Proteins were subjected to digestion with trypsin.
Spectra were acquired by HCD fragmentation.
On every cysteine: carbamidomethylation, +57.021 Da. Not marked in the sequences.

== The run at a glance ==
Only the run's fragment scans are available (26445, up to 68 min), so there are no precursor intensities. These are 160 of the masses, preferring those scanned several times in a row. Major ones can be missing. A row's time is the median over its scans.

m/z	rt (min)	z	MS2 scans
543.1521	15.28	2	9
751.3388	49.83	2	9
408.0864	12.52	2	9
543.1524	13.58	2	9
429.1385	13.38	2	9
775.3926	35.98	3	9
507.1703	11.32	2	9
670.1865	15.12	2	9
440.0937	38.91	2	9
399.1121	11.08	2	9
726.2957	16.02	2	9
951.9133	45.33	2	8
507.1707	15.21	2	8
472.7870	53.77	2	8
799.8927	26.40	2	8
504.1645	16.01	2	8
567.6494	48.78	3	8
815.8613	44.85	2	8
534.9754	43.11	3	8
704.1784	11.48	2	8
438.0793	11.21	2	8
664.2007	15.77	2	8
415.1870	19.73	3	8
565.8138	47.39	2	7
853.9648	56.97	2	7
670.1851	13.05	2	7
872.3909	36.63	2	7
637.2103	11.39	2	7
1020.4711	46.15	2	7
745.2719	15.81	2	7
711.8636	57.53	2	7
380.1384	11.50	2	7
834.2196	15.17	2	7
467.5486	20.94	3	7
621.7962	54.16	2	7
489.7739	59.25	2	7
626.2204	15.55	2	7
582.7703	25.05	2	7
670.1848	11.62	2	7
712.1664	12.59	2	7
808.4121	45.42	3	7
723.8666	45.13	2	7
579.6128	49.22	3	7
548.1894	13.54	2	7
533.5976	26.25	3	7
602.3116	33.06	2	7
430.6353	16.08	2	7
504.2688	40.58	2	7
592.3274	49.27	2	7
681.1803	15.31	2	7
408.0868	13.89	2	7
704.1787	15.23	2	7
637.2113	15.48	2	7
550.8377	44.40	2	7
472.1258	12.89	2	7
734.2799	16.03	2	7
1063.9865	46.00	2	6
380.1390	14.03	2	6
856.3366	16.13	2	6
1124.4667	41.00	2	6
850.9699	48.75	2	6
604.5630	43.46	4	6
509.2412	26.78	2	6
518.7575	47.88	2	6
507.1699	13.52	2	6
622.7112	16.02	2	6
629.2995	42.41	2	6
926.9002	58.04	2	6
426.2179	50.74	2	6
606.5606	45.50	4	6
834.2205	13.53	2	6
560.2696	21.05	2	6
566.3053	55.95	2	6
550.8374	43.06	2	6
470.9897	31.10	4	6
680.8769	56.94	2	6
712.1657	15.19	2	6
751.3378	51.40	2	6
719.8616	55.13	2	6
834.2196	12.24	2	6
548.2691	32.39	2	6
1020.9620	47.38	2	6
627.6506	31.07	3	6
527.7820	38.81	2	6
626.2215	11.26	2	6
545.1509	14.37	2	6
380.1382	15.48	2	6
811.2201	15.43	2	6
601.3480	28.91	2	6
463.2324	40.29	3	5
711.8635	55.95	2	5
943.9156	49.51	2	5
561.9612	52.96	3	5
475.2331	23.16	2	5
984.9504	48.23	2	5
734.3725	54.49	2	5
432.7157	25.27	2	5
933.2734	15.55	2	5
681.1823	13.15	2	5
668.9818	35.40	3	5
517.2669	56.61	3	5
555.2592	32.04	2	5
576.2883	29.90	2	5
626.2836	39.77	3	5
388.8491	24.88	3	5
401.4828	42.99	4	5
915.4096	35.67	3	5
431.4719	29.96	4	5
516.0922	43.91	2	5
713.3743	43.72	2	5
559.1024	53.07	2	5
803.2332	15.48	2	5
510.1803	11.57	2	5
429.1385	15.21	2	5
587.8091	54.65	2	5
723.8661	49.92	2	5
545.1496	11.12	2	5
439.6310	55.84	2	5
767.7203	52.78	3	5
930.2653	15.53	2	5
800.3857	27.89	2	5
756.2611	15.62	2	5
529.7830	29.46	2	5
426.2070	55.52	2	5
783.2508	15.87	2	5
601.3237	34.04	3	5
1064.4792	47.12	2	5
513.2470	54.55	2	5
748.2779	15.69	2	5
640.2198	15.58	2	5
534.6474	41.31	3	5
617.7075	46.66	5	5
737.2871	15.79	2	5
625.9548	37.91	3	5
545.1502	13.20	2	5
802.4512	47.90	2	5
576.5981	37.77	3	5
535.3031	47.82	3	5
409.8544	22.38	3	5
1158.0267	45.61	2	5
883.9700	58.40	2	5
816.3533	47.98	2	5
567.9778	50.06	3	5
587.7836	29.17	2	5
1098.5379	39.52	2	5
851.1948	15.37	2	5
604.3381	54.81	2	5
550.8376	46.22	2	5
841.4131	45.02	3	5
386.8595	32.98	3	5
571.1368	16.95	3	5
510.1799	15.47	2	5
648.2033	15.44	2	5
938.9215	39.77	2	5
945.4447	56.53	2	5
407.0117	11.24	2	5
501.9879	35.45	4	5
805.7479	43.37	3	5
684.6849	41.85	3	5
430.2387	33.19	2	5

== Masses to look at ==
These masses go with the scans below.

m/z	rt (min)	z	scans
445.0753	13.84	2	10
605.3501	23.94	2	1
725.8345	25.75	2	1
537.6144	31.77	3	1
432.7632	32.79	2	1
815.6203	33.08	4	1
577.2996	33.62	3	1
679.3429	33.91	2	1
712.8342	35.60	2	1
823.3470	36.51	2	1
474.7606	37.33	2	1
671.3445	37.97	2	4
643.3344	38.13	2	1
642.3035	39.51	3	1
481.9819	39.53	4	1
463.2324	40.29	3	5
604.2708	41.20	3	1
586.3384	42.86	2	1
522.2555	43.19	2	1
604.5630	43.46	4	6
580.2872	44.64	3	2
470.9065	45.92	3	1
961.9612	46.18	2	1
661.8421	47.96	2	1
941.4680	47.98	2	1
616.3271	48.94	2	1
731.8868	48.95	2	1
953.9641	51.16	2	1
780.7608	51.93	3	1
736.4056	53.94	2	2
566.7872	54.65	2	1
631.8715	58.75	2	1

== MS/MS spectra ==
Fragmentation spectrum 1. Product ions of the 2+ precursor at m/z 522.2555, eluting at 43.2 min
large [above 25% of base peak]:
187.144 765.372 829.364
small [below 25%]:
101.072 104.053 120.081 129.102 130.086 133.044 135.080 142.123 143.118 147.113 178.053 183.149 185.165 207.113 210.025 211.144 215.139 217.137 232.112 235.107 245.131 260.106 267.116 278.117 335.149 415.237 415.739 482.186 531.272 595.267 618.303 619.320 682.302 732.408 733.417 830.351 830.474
Top candidate: TIFSLM[+15.9949]CR, 98%
Peak annotations:
m/z 335.149: y2
m/z 482.186: y3
m/z 595.267: y4
m/z 682.302: y5
m/z 829.364: y6
m/z 215.139: b2
m/z 531.272: y4-CH4SO
m/z 618.303: y5-CH4SO
m/z 765.372: y6-CH4SO
m/z 187.144: a2
m/z 207.113: internal FS-CO
m/z 235.107: internal FS
m/z 104.053: imm. M
m/z 120.081: imm. F
m/z 133.044: imm. C(cam)

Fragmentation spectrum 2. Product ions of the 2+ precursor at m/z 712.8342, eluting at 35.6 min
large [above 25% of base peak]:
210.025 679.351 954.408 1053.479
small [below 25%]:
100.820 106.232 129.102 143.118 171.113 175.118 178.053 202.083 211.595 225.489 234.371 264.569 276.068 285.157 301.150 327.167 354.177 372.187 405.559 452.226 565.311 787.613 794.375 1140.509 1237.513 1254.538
Top candidate: VANSVCDNLNYR, 99%
Peak annotations:
m/z 175.118: y1
m/z 452.226: y3
m/z 565.311: y4
m/z 679.351: y5
m/z 794.375: y6
m/z 954.408: y7
m/z 1053.479: y8
m/z 1140.509: y9
m/z 1254.538: y10
m/z 171.113: b2
m/z 285.157: b3
m/z 372.187: b4
m/z 1237.513: y10-NH3
m/z 354.177: b4-H2O
m/z 143.118: a2
m/z 202.083: internal NS
m/z 301.150: internal NSV

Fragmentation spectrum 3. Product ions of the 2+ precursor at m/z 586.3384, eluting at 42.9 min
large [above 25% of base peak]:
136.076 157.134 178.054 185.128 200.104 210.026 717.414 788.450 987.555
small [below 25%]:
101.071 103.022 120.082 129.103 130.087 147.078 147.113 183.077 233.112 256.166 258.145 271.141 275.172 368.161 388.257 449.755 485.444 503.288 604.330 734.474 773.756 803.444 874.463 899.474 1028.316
Top candidate: AIAQALTDLQK, 99%
Peak annotations:
m/z 147.113: y1
m/z 275.172: y2
m/z 388.257: y3
m/z 503.288: y4
m/z 604.330: y5
m/z 717.414: y6
m/z 788.450: y7
m/z 987.555: y9
m/z 185.128: b2
m/z 256.166: b3
m/z 129.103: y1-H2O
m/z 130.087: y1-NH3
m/z 258.145: y2-NH3
m/z 899.474: y8-NH3
m/z 449.755: y8-H2O^2+
m/z 157.134: a2
m/z 200.104: internal AQ
m/z 271.141: internal AQA
m/z 101.071: imm. Q

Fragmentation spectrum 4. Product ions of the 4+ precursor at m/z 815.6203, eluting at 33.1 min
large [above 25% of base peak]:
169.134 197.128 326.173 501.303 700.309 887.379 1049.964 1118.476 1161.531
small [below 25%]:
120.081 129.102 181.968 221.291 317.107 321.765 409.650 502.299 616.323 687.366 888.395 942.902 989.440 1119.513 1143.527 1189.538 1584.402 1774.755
Top candidate: KTQTEVGSGDGTPVEPESAAEAEEEDDPKEK, 90%
Peak annotations:
m/z 501.303: y4
m/z 616.323: y5
m/z 989.440: y8
m/z 1118.476: y9
m/z 1189.538: y10
m/z 887.379: y16^2+
m/z 1049.964: y19^2+
m/z 700.309: y19^3+
m/z 687.366: b6
m/z 1161.531: b12
m/z 129.102: y1-H2O
m/z 942.902: y17-H2O^2+
m/z 1143.527: b12-H2O
m/z 169.134: internal PV-CO
m/z 197.128: internal PV
m/z 317.107: internal GSGD

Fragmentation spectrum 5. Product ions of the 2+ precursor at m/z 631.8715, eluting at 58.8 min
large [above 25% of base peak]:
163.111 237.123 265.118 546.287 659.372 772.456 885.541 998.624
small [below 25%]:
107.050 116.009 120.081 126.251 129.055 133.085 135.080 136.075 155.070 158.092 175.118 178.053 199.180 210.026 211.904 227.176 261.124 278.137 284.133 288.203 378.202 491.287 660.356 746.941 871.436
Top candidate: TYILLLEELR, 99%
Peak annotations:
m/z 175.118: y1
m/z 288.203: y2
m/z 546.287: y4
m/z 659.372: y5
m/z 772.456: y6
m/z 885.541: y7
m/z 998.624: y8
m/z 265.118: b2
m/z 378.202: b3
m/z 491.287: b4
m/z 158.092: y1-NH3
m/z 237.123: a2
m/z 199.180: internal IL-CO
m/z 227.176: internal IL
m/z 136.075: imm. Y

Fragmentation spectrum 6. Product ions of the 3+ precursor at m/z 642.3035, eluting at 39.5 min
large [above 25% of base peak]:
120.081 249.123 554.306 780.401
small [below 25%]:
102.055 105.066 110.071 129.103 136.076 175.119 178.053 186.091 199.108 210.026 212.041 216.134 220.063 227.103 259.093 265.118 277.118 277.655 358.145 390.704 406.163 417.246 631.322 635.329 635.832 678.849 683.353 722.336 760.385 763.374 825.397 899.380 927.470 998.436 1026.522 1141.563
Top candidate: FEEYSKDVFPEHLER, 90%
Peak annotations:
m/z 175.119: y1
m/z 417.246: y3
m/z 554.306: y4
m/z 277.655: y4^2+
m/z 683.353: y5
m/z 780.401: y6
m/z 390.704: y6^2+
m/z 927.470: y7
m/z 1141.563: y9
m/z 635.329: y10^2+
m/z 678.849: y11^2+
m/z 760.385: y12^2+
m/z 277.118: b2
m/z 406.163: b3
m/z 899.380: b7
m/z 763.374: y6-NH3
m/z 249.123: a2
m/z 199.108: internal PE-CO
m/z 216.134: internal SK
m/z 227.103: internal PE
m/z 259.093: internal EE
m/z 102.055: imm. E
m/z 110.071: imm. H
m/z 120.081: imm. F
m/z 136.076: imm. Y
m/z 635.832: y10^2+ M+1

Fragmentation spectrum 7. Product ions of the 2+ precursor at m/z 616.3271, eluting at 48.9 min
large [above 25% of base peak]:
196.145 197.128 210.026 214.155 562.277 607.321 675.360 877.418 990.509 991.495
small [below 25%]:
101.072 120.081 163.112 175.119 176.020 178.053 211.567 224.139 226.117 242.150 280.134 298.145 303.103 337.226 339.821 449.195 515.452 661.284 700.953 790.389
Top candidate: QIISDLLCNR, 99%
Peak annotations:
m/z 175.119: y1
m/z 449.195: y3
m/z 562.277: y4
m/z 675.360: y5
m/z 790.389: y6
m/z 877.418: y7
m/z 990.509: y8
m/z 242.150: b2
m/z 224.139: b2-H2O
m/z 337.226: b3-H2O
m/z 101.072: a1
m/z 214.155: a2
m/z 607.321: precursor-H2O^2+

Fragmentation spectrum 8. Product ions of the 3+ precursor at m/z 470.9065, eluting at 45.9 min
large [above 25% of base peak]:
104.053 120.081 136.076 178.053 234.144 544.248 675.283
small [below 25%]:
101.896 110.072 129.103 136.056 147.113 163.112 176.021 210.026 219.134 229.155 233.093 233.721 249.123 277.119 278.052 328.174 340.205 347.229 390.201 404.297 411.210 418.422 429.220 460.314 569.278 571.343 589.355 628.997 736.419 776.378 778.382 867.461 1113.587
Top candidate: RGNTDMFELLSK, 99%
Peak annotations:
m/z 147.113: y1
m/z 234.144: y2
m/z 347.229: y3
m/z 460.314: y4
m/z 589.355: y5
m/z 736.419: y6
m/z 867.461: y7
m/z 328.174: b3
m/z 429.220: b4
m/z 544.248: b5
m/z 675.283: b6
m/z 129.103: y1-H2O
m/z 571.343: y5-H2O
m/z 411.210: b4-H2O
m/z 249.123: internal FE-CO
m/z 277.119: internal FE
m/z 390.201: internal FEL
m/z 104.053: imm. M
m/z 120.081: imm. F

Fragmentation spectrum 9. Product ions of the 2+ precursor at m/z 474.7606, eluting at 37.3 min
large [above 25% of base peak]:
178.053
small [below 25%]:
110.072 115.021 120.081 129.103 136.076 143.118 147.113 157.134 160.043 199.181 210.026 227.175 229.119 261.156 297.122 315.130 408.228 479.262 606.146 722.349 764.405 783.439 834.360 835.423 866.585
Top candidate: ILENAFNK, 99%
Peak annotations:
m/z 147.113: y1
m/z 261.156: y2
m/z 408.228: y3
m/z 479.262: y4
m/z 722.349: y6
m/z 227.175: b2
m/z 129.103: y1-H2O
m/z 199.181: a2
m/z 297.122: internal ENA-H2O
m/z 315.130: internal ENA
m/z 120.081: imm. F

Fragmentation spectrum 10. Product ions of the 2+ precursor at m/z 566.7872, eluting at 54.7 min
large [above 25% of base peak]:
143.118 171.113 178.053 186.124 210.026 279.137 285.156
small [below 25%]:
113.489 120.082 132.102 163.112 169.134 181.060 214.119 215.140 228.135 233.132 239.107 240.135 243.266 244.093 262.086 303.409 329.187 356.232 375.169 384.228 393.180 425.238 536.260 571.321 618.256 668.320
Top candidate: GLNVDQLNM[+15.9949]L, 99%
Peak annotations:
m/z 132.102: y1
m/z 279.137: y2
m/z 393.180: y3
m/z 171.113: b2
m/z 285.156: b3
m/z 384.228: b4
m/z 215.140: y2-CH4SO
m/z 375.169: y3-H2O
m/z 143.118: a2
m/z 356.232: a4

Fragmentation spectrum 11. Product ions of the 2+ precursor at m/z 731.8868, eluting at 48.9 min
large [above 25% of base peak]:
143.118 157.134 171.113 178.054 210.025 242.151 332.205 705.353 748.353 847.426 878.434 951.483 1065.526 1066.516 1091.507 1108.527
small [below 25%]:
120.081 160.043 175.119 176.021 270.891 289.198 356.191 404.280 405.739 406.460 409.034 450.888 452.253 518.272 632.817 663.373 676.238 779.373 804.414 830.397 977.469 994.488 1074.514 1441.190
Top candidate: GIAINFVTEADR[+0.9840]R, 90%
Peak annotations:
m/z 175.119: y1
m/z 332.205: y2
m/z 518.272: y4
m/z 748.353: y6
m/z 847.426: y7
m/z 994.488: y8
m/z 1108.527: y9
m/z 171.113: b2
m/z 242.151: b3
m/z 830.397: y7-NH3
m/z 977.469: y8-NH3
m/z 1091.507: y9-NH3
m/z 452.253: b5-NH3
m/z 143.118: a2
m/z 120.081: imm. F

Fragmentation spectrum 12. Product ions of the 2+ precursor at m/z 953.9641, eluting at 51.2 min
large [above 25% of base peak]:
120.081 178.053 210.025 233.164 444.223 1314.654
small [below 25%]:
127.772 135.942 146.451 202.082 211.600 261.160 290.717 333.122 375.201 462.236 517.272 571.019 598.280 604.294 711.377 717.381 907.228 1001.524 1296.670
Top candidate: FINSMPTDANVLNEVDK, 90%
Peak annotations:
m/z 604.294: y5
m/z 717.381: y6
m/z 1001.524: y9
m/z 1314.654: y12
m/z 261.160: b2
m/z 375.201: b3
m/z 462.236: b4
m/z 444.223: b4-H2O
m/z 233.164: a2
m/z 202.082: internal NS
m/z 333.122: internal NSM
m/z 598.280: internal PTDANV
m/z 120.081: imm. F

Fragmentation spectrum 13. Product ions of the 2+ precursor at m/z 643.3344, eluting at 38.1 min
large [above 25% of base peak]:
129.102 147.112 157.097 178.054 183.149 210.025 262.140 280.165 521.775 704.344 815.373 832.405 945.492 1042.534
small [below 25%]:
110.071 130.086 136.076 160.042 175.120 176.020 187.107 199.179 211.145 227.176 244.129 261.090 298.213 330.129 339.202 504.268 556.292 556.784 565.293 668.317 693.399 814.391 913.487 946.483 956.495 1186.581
Top candidate: VGSPLQAEEIDK, 99%
Peak annotations:
m/z 147.112: y1
m/z 262.140: y2
m/z 504.268: y4
m/z 704.344: y6
m/z 832.405: y7
m/z 945.492: y8
m/z 1042.534: y9
m/z 521.775: y9^2+
m/z 565.293: y10^2+
m/z 1186.581: y11
m/z 157.097: b2
m/z 244.129: b3
m/z 130.086: y1-NH3
m/z 814.391: y7-H2O
m/z 815.373: y7-NH3
m/z 556.292: y10-H2O^2+
m/z 556.784: y10-NH3^2+
m/z 129.102: a2
m/z 183.149: internal PL-CO
m/z 211.145: internal PL
m/z 330.129: internal AEE
m/z 339.202: internal PLQ

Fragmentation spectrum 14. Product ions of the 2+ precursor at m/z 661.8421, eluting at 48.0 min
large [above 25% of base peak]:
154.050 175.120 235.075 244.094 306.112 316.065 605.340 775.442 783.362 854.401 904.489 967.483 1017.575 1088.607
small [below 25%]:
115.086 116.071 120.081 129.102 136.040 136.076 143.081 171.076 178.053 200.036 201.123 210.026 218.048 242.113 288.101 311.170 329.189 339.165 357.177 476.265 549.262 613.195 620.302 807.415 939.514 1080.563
Top candidate: SM[+15.9949]ALELGPYGIR, 99%
Peak annotations:
m/z 175.120: y1
m/z 605.340: y5
m/z 775.442: y7
m/z 904.489: y8
m/z 1017.575: y9
m/z 1088.607: y10
m/z 235.075: b2
m/z 306.112: b3
m/z 171.076: b2-CH4SO
m/z 242.113: b3-CH4SO
m/z 288.101: b3-H2O
m/z 136.076: imm. Y

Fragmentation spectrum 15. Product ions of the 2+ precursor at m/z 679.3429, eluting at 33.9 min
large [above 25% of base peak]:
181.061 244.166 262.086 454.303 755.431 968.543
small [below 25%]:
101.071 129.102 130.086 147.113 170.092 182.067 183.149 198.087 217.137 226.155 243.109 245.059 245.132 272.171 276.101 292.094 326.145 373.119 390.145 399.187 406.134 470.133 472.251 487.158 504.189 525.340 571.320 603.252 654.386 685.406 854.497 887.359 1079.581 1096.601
Top candidate: NM[+15.9949]QNVTEAPIPK, 99%
Peak annotations:
m/z 147.113: y1
m/z 244.166: y2
m/z 454.303: y4
m/z 525.340: y5
m/z 654.386: y6
m/z 755.431: y7
m/z 854.497: y8
m/z 968.543: y9
m/z 1096.601: y10
m/z 262.086: b2
m/z 390.145: b3
m/z 504.189: b4
m/z 603.252: b5
m/z 129.102: y1-H2O
m/z 130.086: y1-NH3
m/z 226.155: y2-H2O
m/z 1079.581: y10-NH3
m/z 198.087: b2-CH4SO
m/z 245.059: b2-NH3
m/z 326.145: b3-CH4SO
m/z 373.119: b3-NH3
m/z 487.158: b4-NH3
m/z 887.359: b8-NH3
m/z 243.109: internal QN
m/z 276.101: internal M[+15.9949]Q
m/z 399.187: internal TEAP
m/z 101.071: imm. Q

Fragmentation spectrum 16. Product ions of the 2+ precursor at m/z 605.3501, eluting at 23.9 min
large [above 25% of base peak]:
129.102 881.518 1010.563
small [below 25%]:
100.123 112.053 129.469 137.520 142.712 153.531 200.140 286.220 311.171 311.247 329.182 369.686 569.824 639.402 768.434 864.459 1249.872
Top candidate: AKEIELHNKK, 99%
Peak annotations:
m/z 768.434: y6
m/z 881.518: y7
m/z 1010.563: y8
m/z 200.140: b2
m/z 329.182: b3
m/z 129.102: y1-H2O
m/z 311.171: b3-H2O

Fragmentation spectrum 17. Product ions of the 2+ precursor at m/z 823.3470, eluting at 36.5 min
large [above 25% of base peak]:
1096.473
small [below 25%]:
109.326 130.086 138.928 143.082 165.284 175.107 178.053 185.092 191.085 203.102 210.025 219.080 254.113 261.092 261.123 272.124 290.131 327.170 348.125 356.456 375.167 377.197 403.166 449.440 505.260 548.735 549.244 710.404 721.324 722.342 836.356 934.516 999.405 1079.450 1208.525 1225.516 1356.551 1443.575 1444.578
Top candidate: TTSMEPYDSEQMAR, 99%
Peak annotations:
m/z 377.197: y3
m/z 505.260: y4
m/z 721.324: y6
m/z 836.356: y7
m/z 999.405: y8
m/z 1096.473: y9
m/z 548.735: y9^2+
m/z 1225.516: y10
m/z 1356.551: y11
m/z 1443.575: y12
m/z 203.102: b2
m/z 290.131: b3
m/z 1079.450: y9-NH3
m/z 185.092: b2-H2O
m/z 272.124: b3-H2O
m/z 403.166: b4-H2O
m/z 175.107: a2
m/z 191.085: internal SM-CO
m/z 219.080: internal SM
m/z 261.123: internal PY
m/z 1444.578: y12 M+1

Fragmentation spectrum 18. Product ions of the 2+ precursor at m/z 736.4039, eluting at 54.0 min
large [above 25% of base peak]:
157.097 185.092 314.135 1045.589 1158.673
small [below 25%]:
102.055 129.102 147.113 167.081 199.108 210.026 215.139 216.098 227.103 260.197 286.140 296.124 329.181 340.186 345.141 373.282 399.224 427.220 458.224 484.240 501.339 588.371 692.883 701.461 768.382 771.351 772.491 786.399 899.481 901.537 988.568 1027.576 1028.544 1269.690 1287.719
Top candidate: SPEIGSEAISQLLK, 99%
Peak annotations:
m/z 147.113: y1
m/z 260.197: y2
m/z 373.282: y3
m/z 501.339: y4
m/z 588.371: y5
m/z 701.461: y6
m/z 772.491: y7
m/z 901.537: y8
m/z 988.568: y9
m/z 1045.589: y10
m/z 1158.673: y11
m/z 1287.719: y12
m/z 692.883: y13^2+
m/z 185.092: b2
m/z 314.135: b3
m/z 427.220: b4
m/z 484.240: b5
m/z 771.351: b8
m/z 129.102: y1-H2O
m/z 1027.576: y10-H2O
m/z 167.081: b2-H2O
m/z 296.124: b3-H2O
m/z 157.097: a2
m/z 286.140: a3
m/z 399.224: a4
m/z 199.108: internal PE-CO
m/z 216.098: internal SQ
m/z 227.103: internal PE
m/z 329.181: internal ISQ
m/z 340.186: internal PEI
m/z 345.141: internal GSEA
m/z 102.055: imm. E

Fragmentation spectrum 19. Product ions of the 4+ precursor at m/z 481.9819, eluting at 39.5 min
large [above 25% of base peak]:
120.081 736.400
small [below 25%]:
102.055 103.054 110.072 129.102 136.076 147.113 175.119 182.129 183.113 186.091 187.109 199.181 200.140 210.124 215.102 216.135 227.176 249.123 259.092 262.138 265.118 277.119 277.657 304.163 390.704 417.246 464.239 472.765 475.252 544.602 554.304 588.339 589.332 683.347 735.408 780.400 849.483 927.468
Same neutral mass as scan 6, at another charge and at about the same time. The peaks in common include that scan's y1, y3, y4, y4^2+, y5, y6, y6^2+ and y7.
Top candidate: FEEYSKDVFPEHLER, 99%
Peak annotations:
m/z 175.119: y1
m/z 304.163: y2
m/z 417.246: y3
m/z 554.304: y4
m/z 277.657: y4^2+
m/z 683.347: y5
m/z 780.400: y6
m/z 390.704: y6^2+
m/z 927.468: y7
m/z 464.239: y7^2+
m/z 277.119: b2
m/z 249.123: a2
m/z 187.109: internal DV-CO
m/z 215.102: internal DV
m/z 216.135: internal SK
m/z 259.092: internal EE
m/z 102.055: imm. E
m/z 110.072: imm. H
m/z 120.081: imm. F
m/z 136.076: imm. Y

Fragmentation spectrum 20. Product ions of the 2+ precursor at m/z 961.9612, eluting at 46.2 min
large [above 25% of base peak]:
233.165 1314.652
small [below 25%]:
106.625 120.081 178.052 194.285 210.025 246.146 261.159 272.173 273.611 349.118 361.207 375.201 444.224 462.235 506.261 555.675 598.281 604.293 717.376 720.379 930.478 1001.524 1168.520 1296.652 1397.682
Compared with scan 12, this peptide measures about 15.99 Da heavier. Shared peaks include that scan's b2, b3, b4, y5, y6, y9 and y12.
Top candidate: FINSM[+15.9949]PTDANVLNEVDK, 99%
Peak annotations:
m/z 361.207: y3
m/z 604.293: y5
m/z 717.376: y6
m/z 930.478: y8
m/z 1001.524: y9
m/z 1314.652: y12
m/z 261.159: b2
m/z 375.201: b3
m/z 462.235: b4
m/z 1397.682: y13-CH4SO
m/z 444.224: b4-H2O
m/z 233.165: a2
m/z 349.118: internal NSM[+15.9949]
m/z 598.281: internal PTDANV
m/z 120.081: imm. F

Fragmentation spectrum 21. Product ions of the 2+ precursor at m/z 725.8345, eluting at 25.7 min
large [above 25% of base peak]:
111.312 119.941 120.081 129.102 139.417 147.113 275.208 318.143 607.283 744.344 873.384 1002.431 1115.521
Top candidate: FSTIEEHGCDKK, 99%
Peak annotations:
m/z 147.113: y1
m/z 275.208: y2
m/z 607.283: y5
m/z 744.344: y6
m/z 873.384: y7
m/z 1002.431: y8
m/z 1115.521: y9
m/z 129.102: y1-H2O
m/z 318.143: b3-H2O
m/z 120.081: imm. F

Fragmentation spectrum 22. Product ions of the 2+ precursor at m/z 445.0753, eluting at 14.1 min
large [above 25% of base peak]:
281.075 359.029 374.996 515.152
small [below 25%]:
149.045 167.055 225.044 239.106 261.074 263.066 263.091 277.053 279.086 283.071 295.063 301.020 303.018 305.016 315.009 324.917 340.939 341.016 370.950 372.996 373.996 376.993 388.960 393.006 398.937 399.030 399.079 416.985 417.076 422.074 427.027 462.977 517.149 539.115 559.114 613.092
Top candidate: none found

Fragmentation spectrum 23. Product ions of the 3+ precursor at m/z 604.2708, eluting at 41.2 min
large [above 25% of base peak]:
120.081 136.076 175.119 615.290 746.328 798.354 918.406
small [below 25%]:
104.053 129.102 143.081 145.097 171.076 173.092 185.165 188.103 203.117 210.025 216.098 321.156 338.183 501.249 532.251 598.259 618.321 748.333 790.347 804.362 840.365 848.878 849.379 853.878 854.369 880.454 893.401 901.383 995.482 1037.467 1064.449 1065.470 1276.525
Top candidate: NTYRPDGNFMNYYR, 99%
Peak annotations:
m/z 175.119: y1
m/z 338.183: y2
m/z 501.249: y3
m/z 615.290: y4
m/z 746.328: y5
m/z 893.401: y6
m/z 1064.449: y8
m/z 1276.525: y10
m/z 798.354: y12^2+
m/z 848.878: y13^2+
m/z 216.098: b2
m/z 804.362: b7
m/z 918.406: b8
m/z 1065.470: b9
m/z 321.156: y2-NH3
m/z 840.365: y13-NH3^2+
m/z 901.383: b8-NH3
m/z 188.103: a2
m/z 598.259: precursor-H2O^3+
m/z 532.251: internal YRPD
m/z 104.053: imm. M
m/z 120.081: imm. F
m/z 136.076: imm. Y
m/z 849.379: y13^2+ M+1

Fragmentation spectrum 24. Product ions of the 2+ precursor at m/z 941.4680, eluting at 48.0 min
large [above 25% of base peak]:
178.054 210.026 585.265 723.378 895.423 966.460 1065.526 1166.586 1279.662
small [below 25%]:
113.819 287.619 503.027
Top candidate: GGSSGSGLLTVAGDGSYQLR, 90%
Peak annotations:
m/z 723.378: y6
m/z 895.423: y8
m/z 966.460: y9
m/z 1065.526: y10
m/z 1166.586: y11
m/z 1279.662: y12
m/z 585.265: b8-H2O

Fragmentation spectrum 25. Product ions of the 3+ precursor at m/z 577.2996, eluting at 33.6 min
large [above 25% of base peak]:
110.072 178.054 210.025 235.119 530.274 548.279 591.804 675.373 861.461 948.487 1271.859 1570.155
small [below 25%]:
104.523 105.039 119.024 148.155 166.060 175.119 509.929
Top candidate: HPVVDPHSSVVQCIR, 90%
Peak annotations:
m/z 175.119: y1
m/z 675.373: y5
m/z 861.461: y7
m/z 948.487: y8
m/z 591.804: y10^2+
m/z 235.119: b2
m/z 548.279: b5
m/z 530.274: b5-H2O
m/z 110.072: imm. H

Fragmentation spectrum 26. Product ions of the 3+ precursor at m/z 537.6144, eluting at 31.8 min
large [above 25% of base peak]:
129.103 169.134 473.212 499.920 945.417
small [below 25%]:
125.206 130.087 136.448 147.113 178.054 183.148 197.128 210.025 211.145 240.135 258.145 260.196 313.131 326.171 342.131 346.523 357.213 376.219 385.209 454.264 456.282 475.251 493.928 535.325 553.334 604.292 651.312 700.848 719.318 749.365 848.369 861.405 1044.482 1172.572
Top candidate: IPVEKVPEDEGEAAK, 99%
Peak annotations:
m/z 147.113: y1
m/z 475.251: y5
m/z 604.292: y6
m/z 719.318: y7
m/z 848.369: y8
m/z 945.417: y9
m/z 473.212: y9^2+
m/z 1044.482: y10
m/z 1172.572: y11
m/z 651.312: y12^2+
m/z 700.848: y13^2+
m/z 749.365: y14^2+
m/z 499.920: y14^3+
m/z 211.145: b2
m/z 129.103: y1-H2O
m/z 130.087: y1-NH3
m/z 183.148: a2
m/z 169.134: internal PV-CO
m/z 197.128: internal PV
m/z 240.135: internal EK-H2O
m/z 258.145: internal EK
m/z 326.171: internal PVE
m/z 342.131: internal PED
m/z 357.213: internal VEK
m/z 454.264: internal PVEK
m/z 456.282: internal VEKV
m/z 553.334: internal PVEKV

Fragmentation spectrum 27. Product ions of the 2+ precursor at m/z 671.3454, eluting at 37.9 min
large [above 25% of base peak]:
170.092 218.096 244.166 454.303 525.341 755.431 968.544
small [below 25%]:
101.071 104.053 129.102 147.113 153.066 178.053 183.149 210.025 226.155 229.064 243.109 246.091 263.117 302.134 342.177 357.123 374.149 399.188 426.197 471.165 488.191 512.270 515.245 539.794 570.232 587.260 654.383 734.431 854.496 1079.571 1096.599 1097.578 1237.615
Compared with scan 15, this peptide measures about 15.99 Da lighter. Shared peaks include that scan's y2, y4, y5, y6, y7, y8, y9 and y10. Shifted by that mass: scan 15's b2 to 246.091, b3 to 374.149, b4 to 488.191, b5 to 587.260.
Top candidate: NMQNVTEAPIPK, 99%
Peak annotations:
m/z 147.113: y1
m/z 244.166: y2
m/z 454.303: y4
m/z 525.341: y5
m/z 654.383: y6
m/z 755.431: y7
m/z 854.496: y8
m/z 968.544: y9
m/z 1096.599: y10
m/z 246.091: b2
m/z 374.149: b3
m/z 488.191: b4
m/z 587.260: b5
m/z 129.102: y1-H2O
m/z 226.155: y2-H2O
m/z 1079.571: y10-NH3
m/z 539.794: y10-H2O^2+
m/z 229.064: b2-NH3
m/z 357.123: b3-NH3
m/z 471.165: b4-NH3
m/z 570.232: b5-NH3
m/z 218.096: a2
m/z 243.109: internal QN
m/z 302.134: internal TEA
m/z 342.177: internal QNV
m/z 399.188: internal TEAP
m/z 101.071: imm. Q
m/z 104.053: imm. M

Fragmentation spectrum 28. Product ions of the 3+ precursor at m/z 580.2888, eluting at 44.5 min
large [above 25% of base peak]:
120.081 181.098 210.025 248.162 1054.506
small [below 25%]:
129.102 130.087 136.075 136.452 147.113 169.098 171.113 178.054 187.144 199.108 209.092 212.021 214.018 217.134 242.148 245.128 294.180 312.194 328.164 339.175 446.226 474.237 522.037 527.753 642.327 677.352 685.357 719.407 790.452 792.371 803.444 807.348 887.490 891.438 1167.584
Top candidate: EPFPTIYVDAKDDTK, 99%
Peak annotations:
m/z 147.113: y1
m/z 248.162: y2
m/z 677.352: y6
m/z 339.175: y6^2+
m/z 792.371: y7
m/z 891.438: y8
m/z 446.226: y8^2+
m/z 1054.506: y9
m/z 527.753: y9^2+
m/z 1167.584: y10
m/z 685.357: b6
m/z 129.102: y1-H2O
m/z 130.087: y1-NH3
m/z 209.092: b2-H2O
m/z 199.108: a2
m/z 217.134: internal PF-CO
m/z 245.128: internal PF
m/z 294.180: internal PTI-H2O
m/z 312.194: internal PTI
m/z 120.081: imm. F
m/z 136.075: imm. Y

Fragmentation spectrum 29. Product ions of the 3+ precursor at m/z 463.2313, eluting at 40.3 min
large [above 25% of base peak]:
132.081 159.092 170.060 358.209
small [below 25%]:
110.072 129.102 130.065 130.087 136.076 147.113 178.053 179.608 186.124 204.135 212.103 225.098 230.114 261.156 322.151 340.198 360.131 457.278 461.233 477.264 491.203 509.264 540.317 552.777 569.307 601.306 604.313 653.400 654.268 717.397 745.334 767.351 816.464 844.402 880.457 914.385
Top candidate: WPSHYLM[+15.9949]VPGGK, 99%
Peak annotations:
m/z 147.113: y1
m/z 204.135: y2
m/z 261.156: y3
m/z 358.209: y4
m/z 179.608: y4^2+
m/z 457.278: y5
m/z 604.313: y6
m/z 717.397: y7
m/z 880.457: y8
m/z 509.264: y9^2+
m/z 552.777: y10^2+
m/z 601.306: y11^2+
m/z 129.102: y1-H2O
m/z 130.087: y1-NH3
m/z 186.124: y2-H2O
m/z 340.198: y4-H2O
m/z 540.317: y6-CH4SO
m/z 653.400: y7-CH4SO
m/z 816.464: y8-CH4SO
m/z 477.264: y9-CH4SO^2+
m/z 569.307: y11-CH4SO^2+
m/z 212.103: internal PGG
m/z 225.098: internal SH
m/z 322.151: internal PSH
m/z 745.334: internal PSHYLM[+15.9949]
m/z 110.072: imm. H
m/z 136.076: imm. Y
m/z 159.092: imm. W

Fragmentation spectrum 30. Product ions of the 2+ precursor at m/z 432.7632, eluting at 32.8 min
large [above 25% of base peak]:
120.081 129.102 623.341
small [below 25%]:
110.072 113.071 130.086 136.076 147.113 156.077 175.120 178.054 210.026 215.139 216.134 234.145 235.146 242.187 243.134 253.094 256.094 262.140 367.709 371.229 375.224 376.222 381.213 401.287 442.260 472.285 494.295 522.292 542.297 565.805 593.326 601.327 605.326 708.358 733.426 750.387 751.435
Top candidate: LKELFSK, 90%
Peak annotations:
m/z 147.113: y1
m/z 234.145: y2
m/z 381.213: y3
m/z 494.295: y4
m/z 623.341: y5
m/z 751.435: y6
m/z 376.222: y6^2+
m/z 242.187: b2
m/z 371.229: b3
m/z 129.102: y1-H2O
m/z 130.086: y1-NH3
m/z 216.134: y2-H2O
m/z 605.326: y5-H2O
m/z 733.426: y6-H2O
m/z 367.709: y6-NH3^2+
m/z 215.139: internal EL-CO
m/z 243.134: internal EL
m/z 120.081: imm. F

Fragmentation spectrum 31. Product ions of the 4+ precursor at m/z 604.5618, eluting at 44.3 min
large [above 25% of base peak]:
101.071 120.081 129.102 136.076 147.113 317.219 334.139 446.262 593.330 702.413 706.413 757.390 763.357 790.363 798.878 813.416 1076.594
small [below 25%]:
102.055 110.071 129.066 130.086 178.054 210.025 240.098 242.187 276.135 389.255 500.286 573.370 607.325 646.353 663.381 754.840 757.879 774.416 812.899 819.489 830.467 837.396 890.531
Top candidate: KLFQEQQNEGHGEALLFEGIK, 99%
Peak annotations:
m/z 147.113: y1
m/z 317.219: y3
m/z 446.262: y4
m/z 593.330: y5
m/z 706.413: y6
m/z 890.531: y8
m/z 1076.594: y10
m/z 757.390: y14^2+
m/z 242.187: b2
m/z 389.255: b3
m/z 646.353: b5
m/z 774.416: b6
m/z 763.357: b13^2+
m/z 798.878: b14^2+
m/z 129.102: y1-H2O
m/z 130.086: y1-NH3
m/z 812.899: y15-NH3^2+
m/z 500.286: b4-NH3
m/z 754.840: b13-NH3^2+
m/z 790.363: b14-NH3^2+
m/z 276.135: internal FQ
m/z 334.139: internal FEG
m/z 101.071: imm. Q
m/z 102.055: imm. E
m/z 110.071: imm. H
m/z 120.081: imm. F

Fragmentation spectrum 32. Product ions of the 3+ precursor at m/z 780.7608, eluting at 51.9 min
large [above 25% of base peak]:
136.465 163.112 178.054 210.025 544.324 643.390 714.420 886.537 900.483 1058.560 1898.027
Top candidate: AIN[+0.9840]QGGLTSVALRGTDAAVVAAQR, 40% / AINQ[+0.9840]GGLTSVALRGTDAAVVAAQR, 10% / AINQGGLTSVALRGTDAAVVAAQR selected as M+1, 10%
Either deamidation, or the instrument picked a heavier isotope.
Peak annotations (best match):
m/z 544.324: y5
m/z 643.390: y6
m/z 714.420: y7
m/z 900.483: y9
m/z 1058.560: y11

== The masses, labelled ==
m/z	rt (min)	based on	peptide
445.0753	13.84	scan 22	no label
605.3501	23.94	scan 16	AKEIELHNKK
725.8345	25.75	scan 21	FSTIEEHGCDKK
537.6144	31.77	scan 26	IPVEKVPEDEGEAAK
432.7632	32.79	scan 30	LKELFSK
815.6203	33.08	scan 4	KTQTEVGSGDGTPVEPESAAEAEEEDDPKEK
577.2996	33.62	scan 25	HPVVDPHSSVVQCIR
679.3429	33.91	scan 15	NM[+15.9949]QNVTEAPIPK
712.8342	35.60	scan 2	VANSVCDNLNYR
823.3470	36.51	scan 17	TTSMEPYDSEQMAR
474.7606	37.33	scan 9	ILENAFNK
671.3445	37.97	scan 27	NMQNVTEAPIPK
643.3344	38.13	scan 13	VGSPLQAEEIDK
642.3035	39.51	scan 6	FEEYSKDVFPEHLER
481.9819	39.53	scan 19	FEEYSKDVFPEHLER
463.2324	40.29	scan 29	WPSHYLM[+15.9949]VPGGK
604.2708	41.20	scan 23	NTYRPDGNFMNYYR
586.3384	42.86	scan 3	AIAQALTDLQK
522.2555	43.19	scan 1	TIFSLM[+15.9949]CR
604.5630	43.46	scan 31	KLFQEQQNEGHGEALLFEGIK
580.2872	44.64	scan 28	EPFPTIYVDAKDDTK
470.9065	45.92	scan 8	RGNTDMFELLSK
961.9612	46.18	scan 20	FINSM[+15.9949]PTDANVLNEVDK
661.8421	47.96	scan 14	SM[+15.9949]ALELGPYGIR
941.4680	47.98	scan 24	GGSSGSGLLTVAGDGSYQLR
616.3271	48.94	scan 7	QIISDLLCNR
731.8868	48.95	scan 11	GIAINFVTEADR[+0.9840]R
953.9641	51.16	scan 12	FINSMPTDANVLNEVDK
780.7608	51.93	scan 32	AIN[+0.9840]QGGLTSVALRGTDAAVVAAQR (only a guess)
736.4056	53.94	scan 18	SPEIGSEAISQLLK
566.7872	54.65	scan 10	GLNVDQLNM[+15.9949]L
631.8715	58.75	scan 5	TYILLLEELR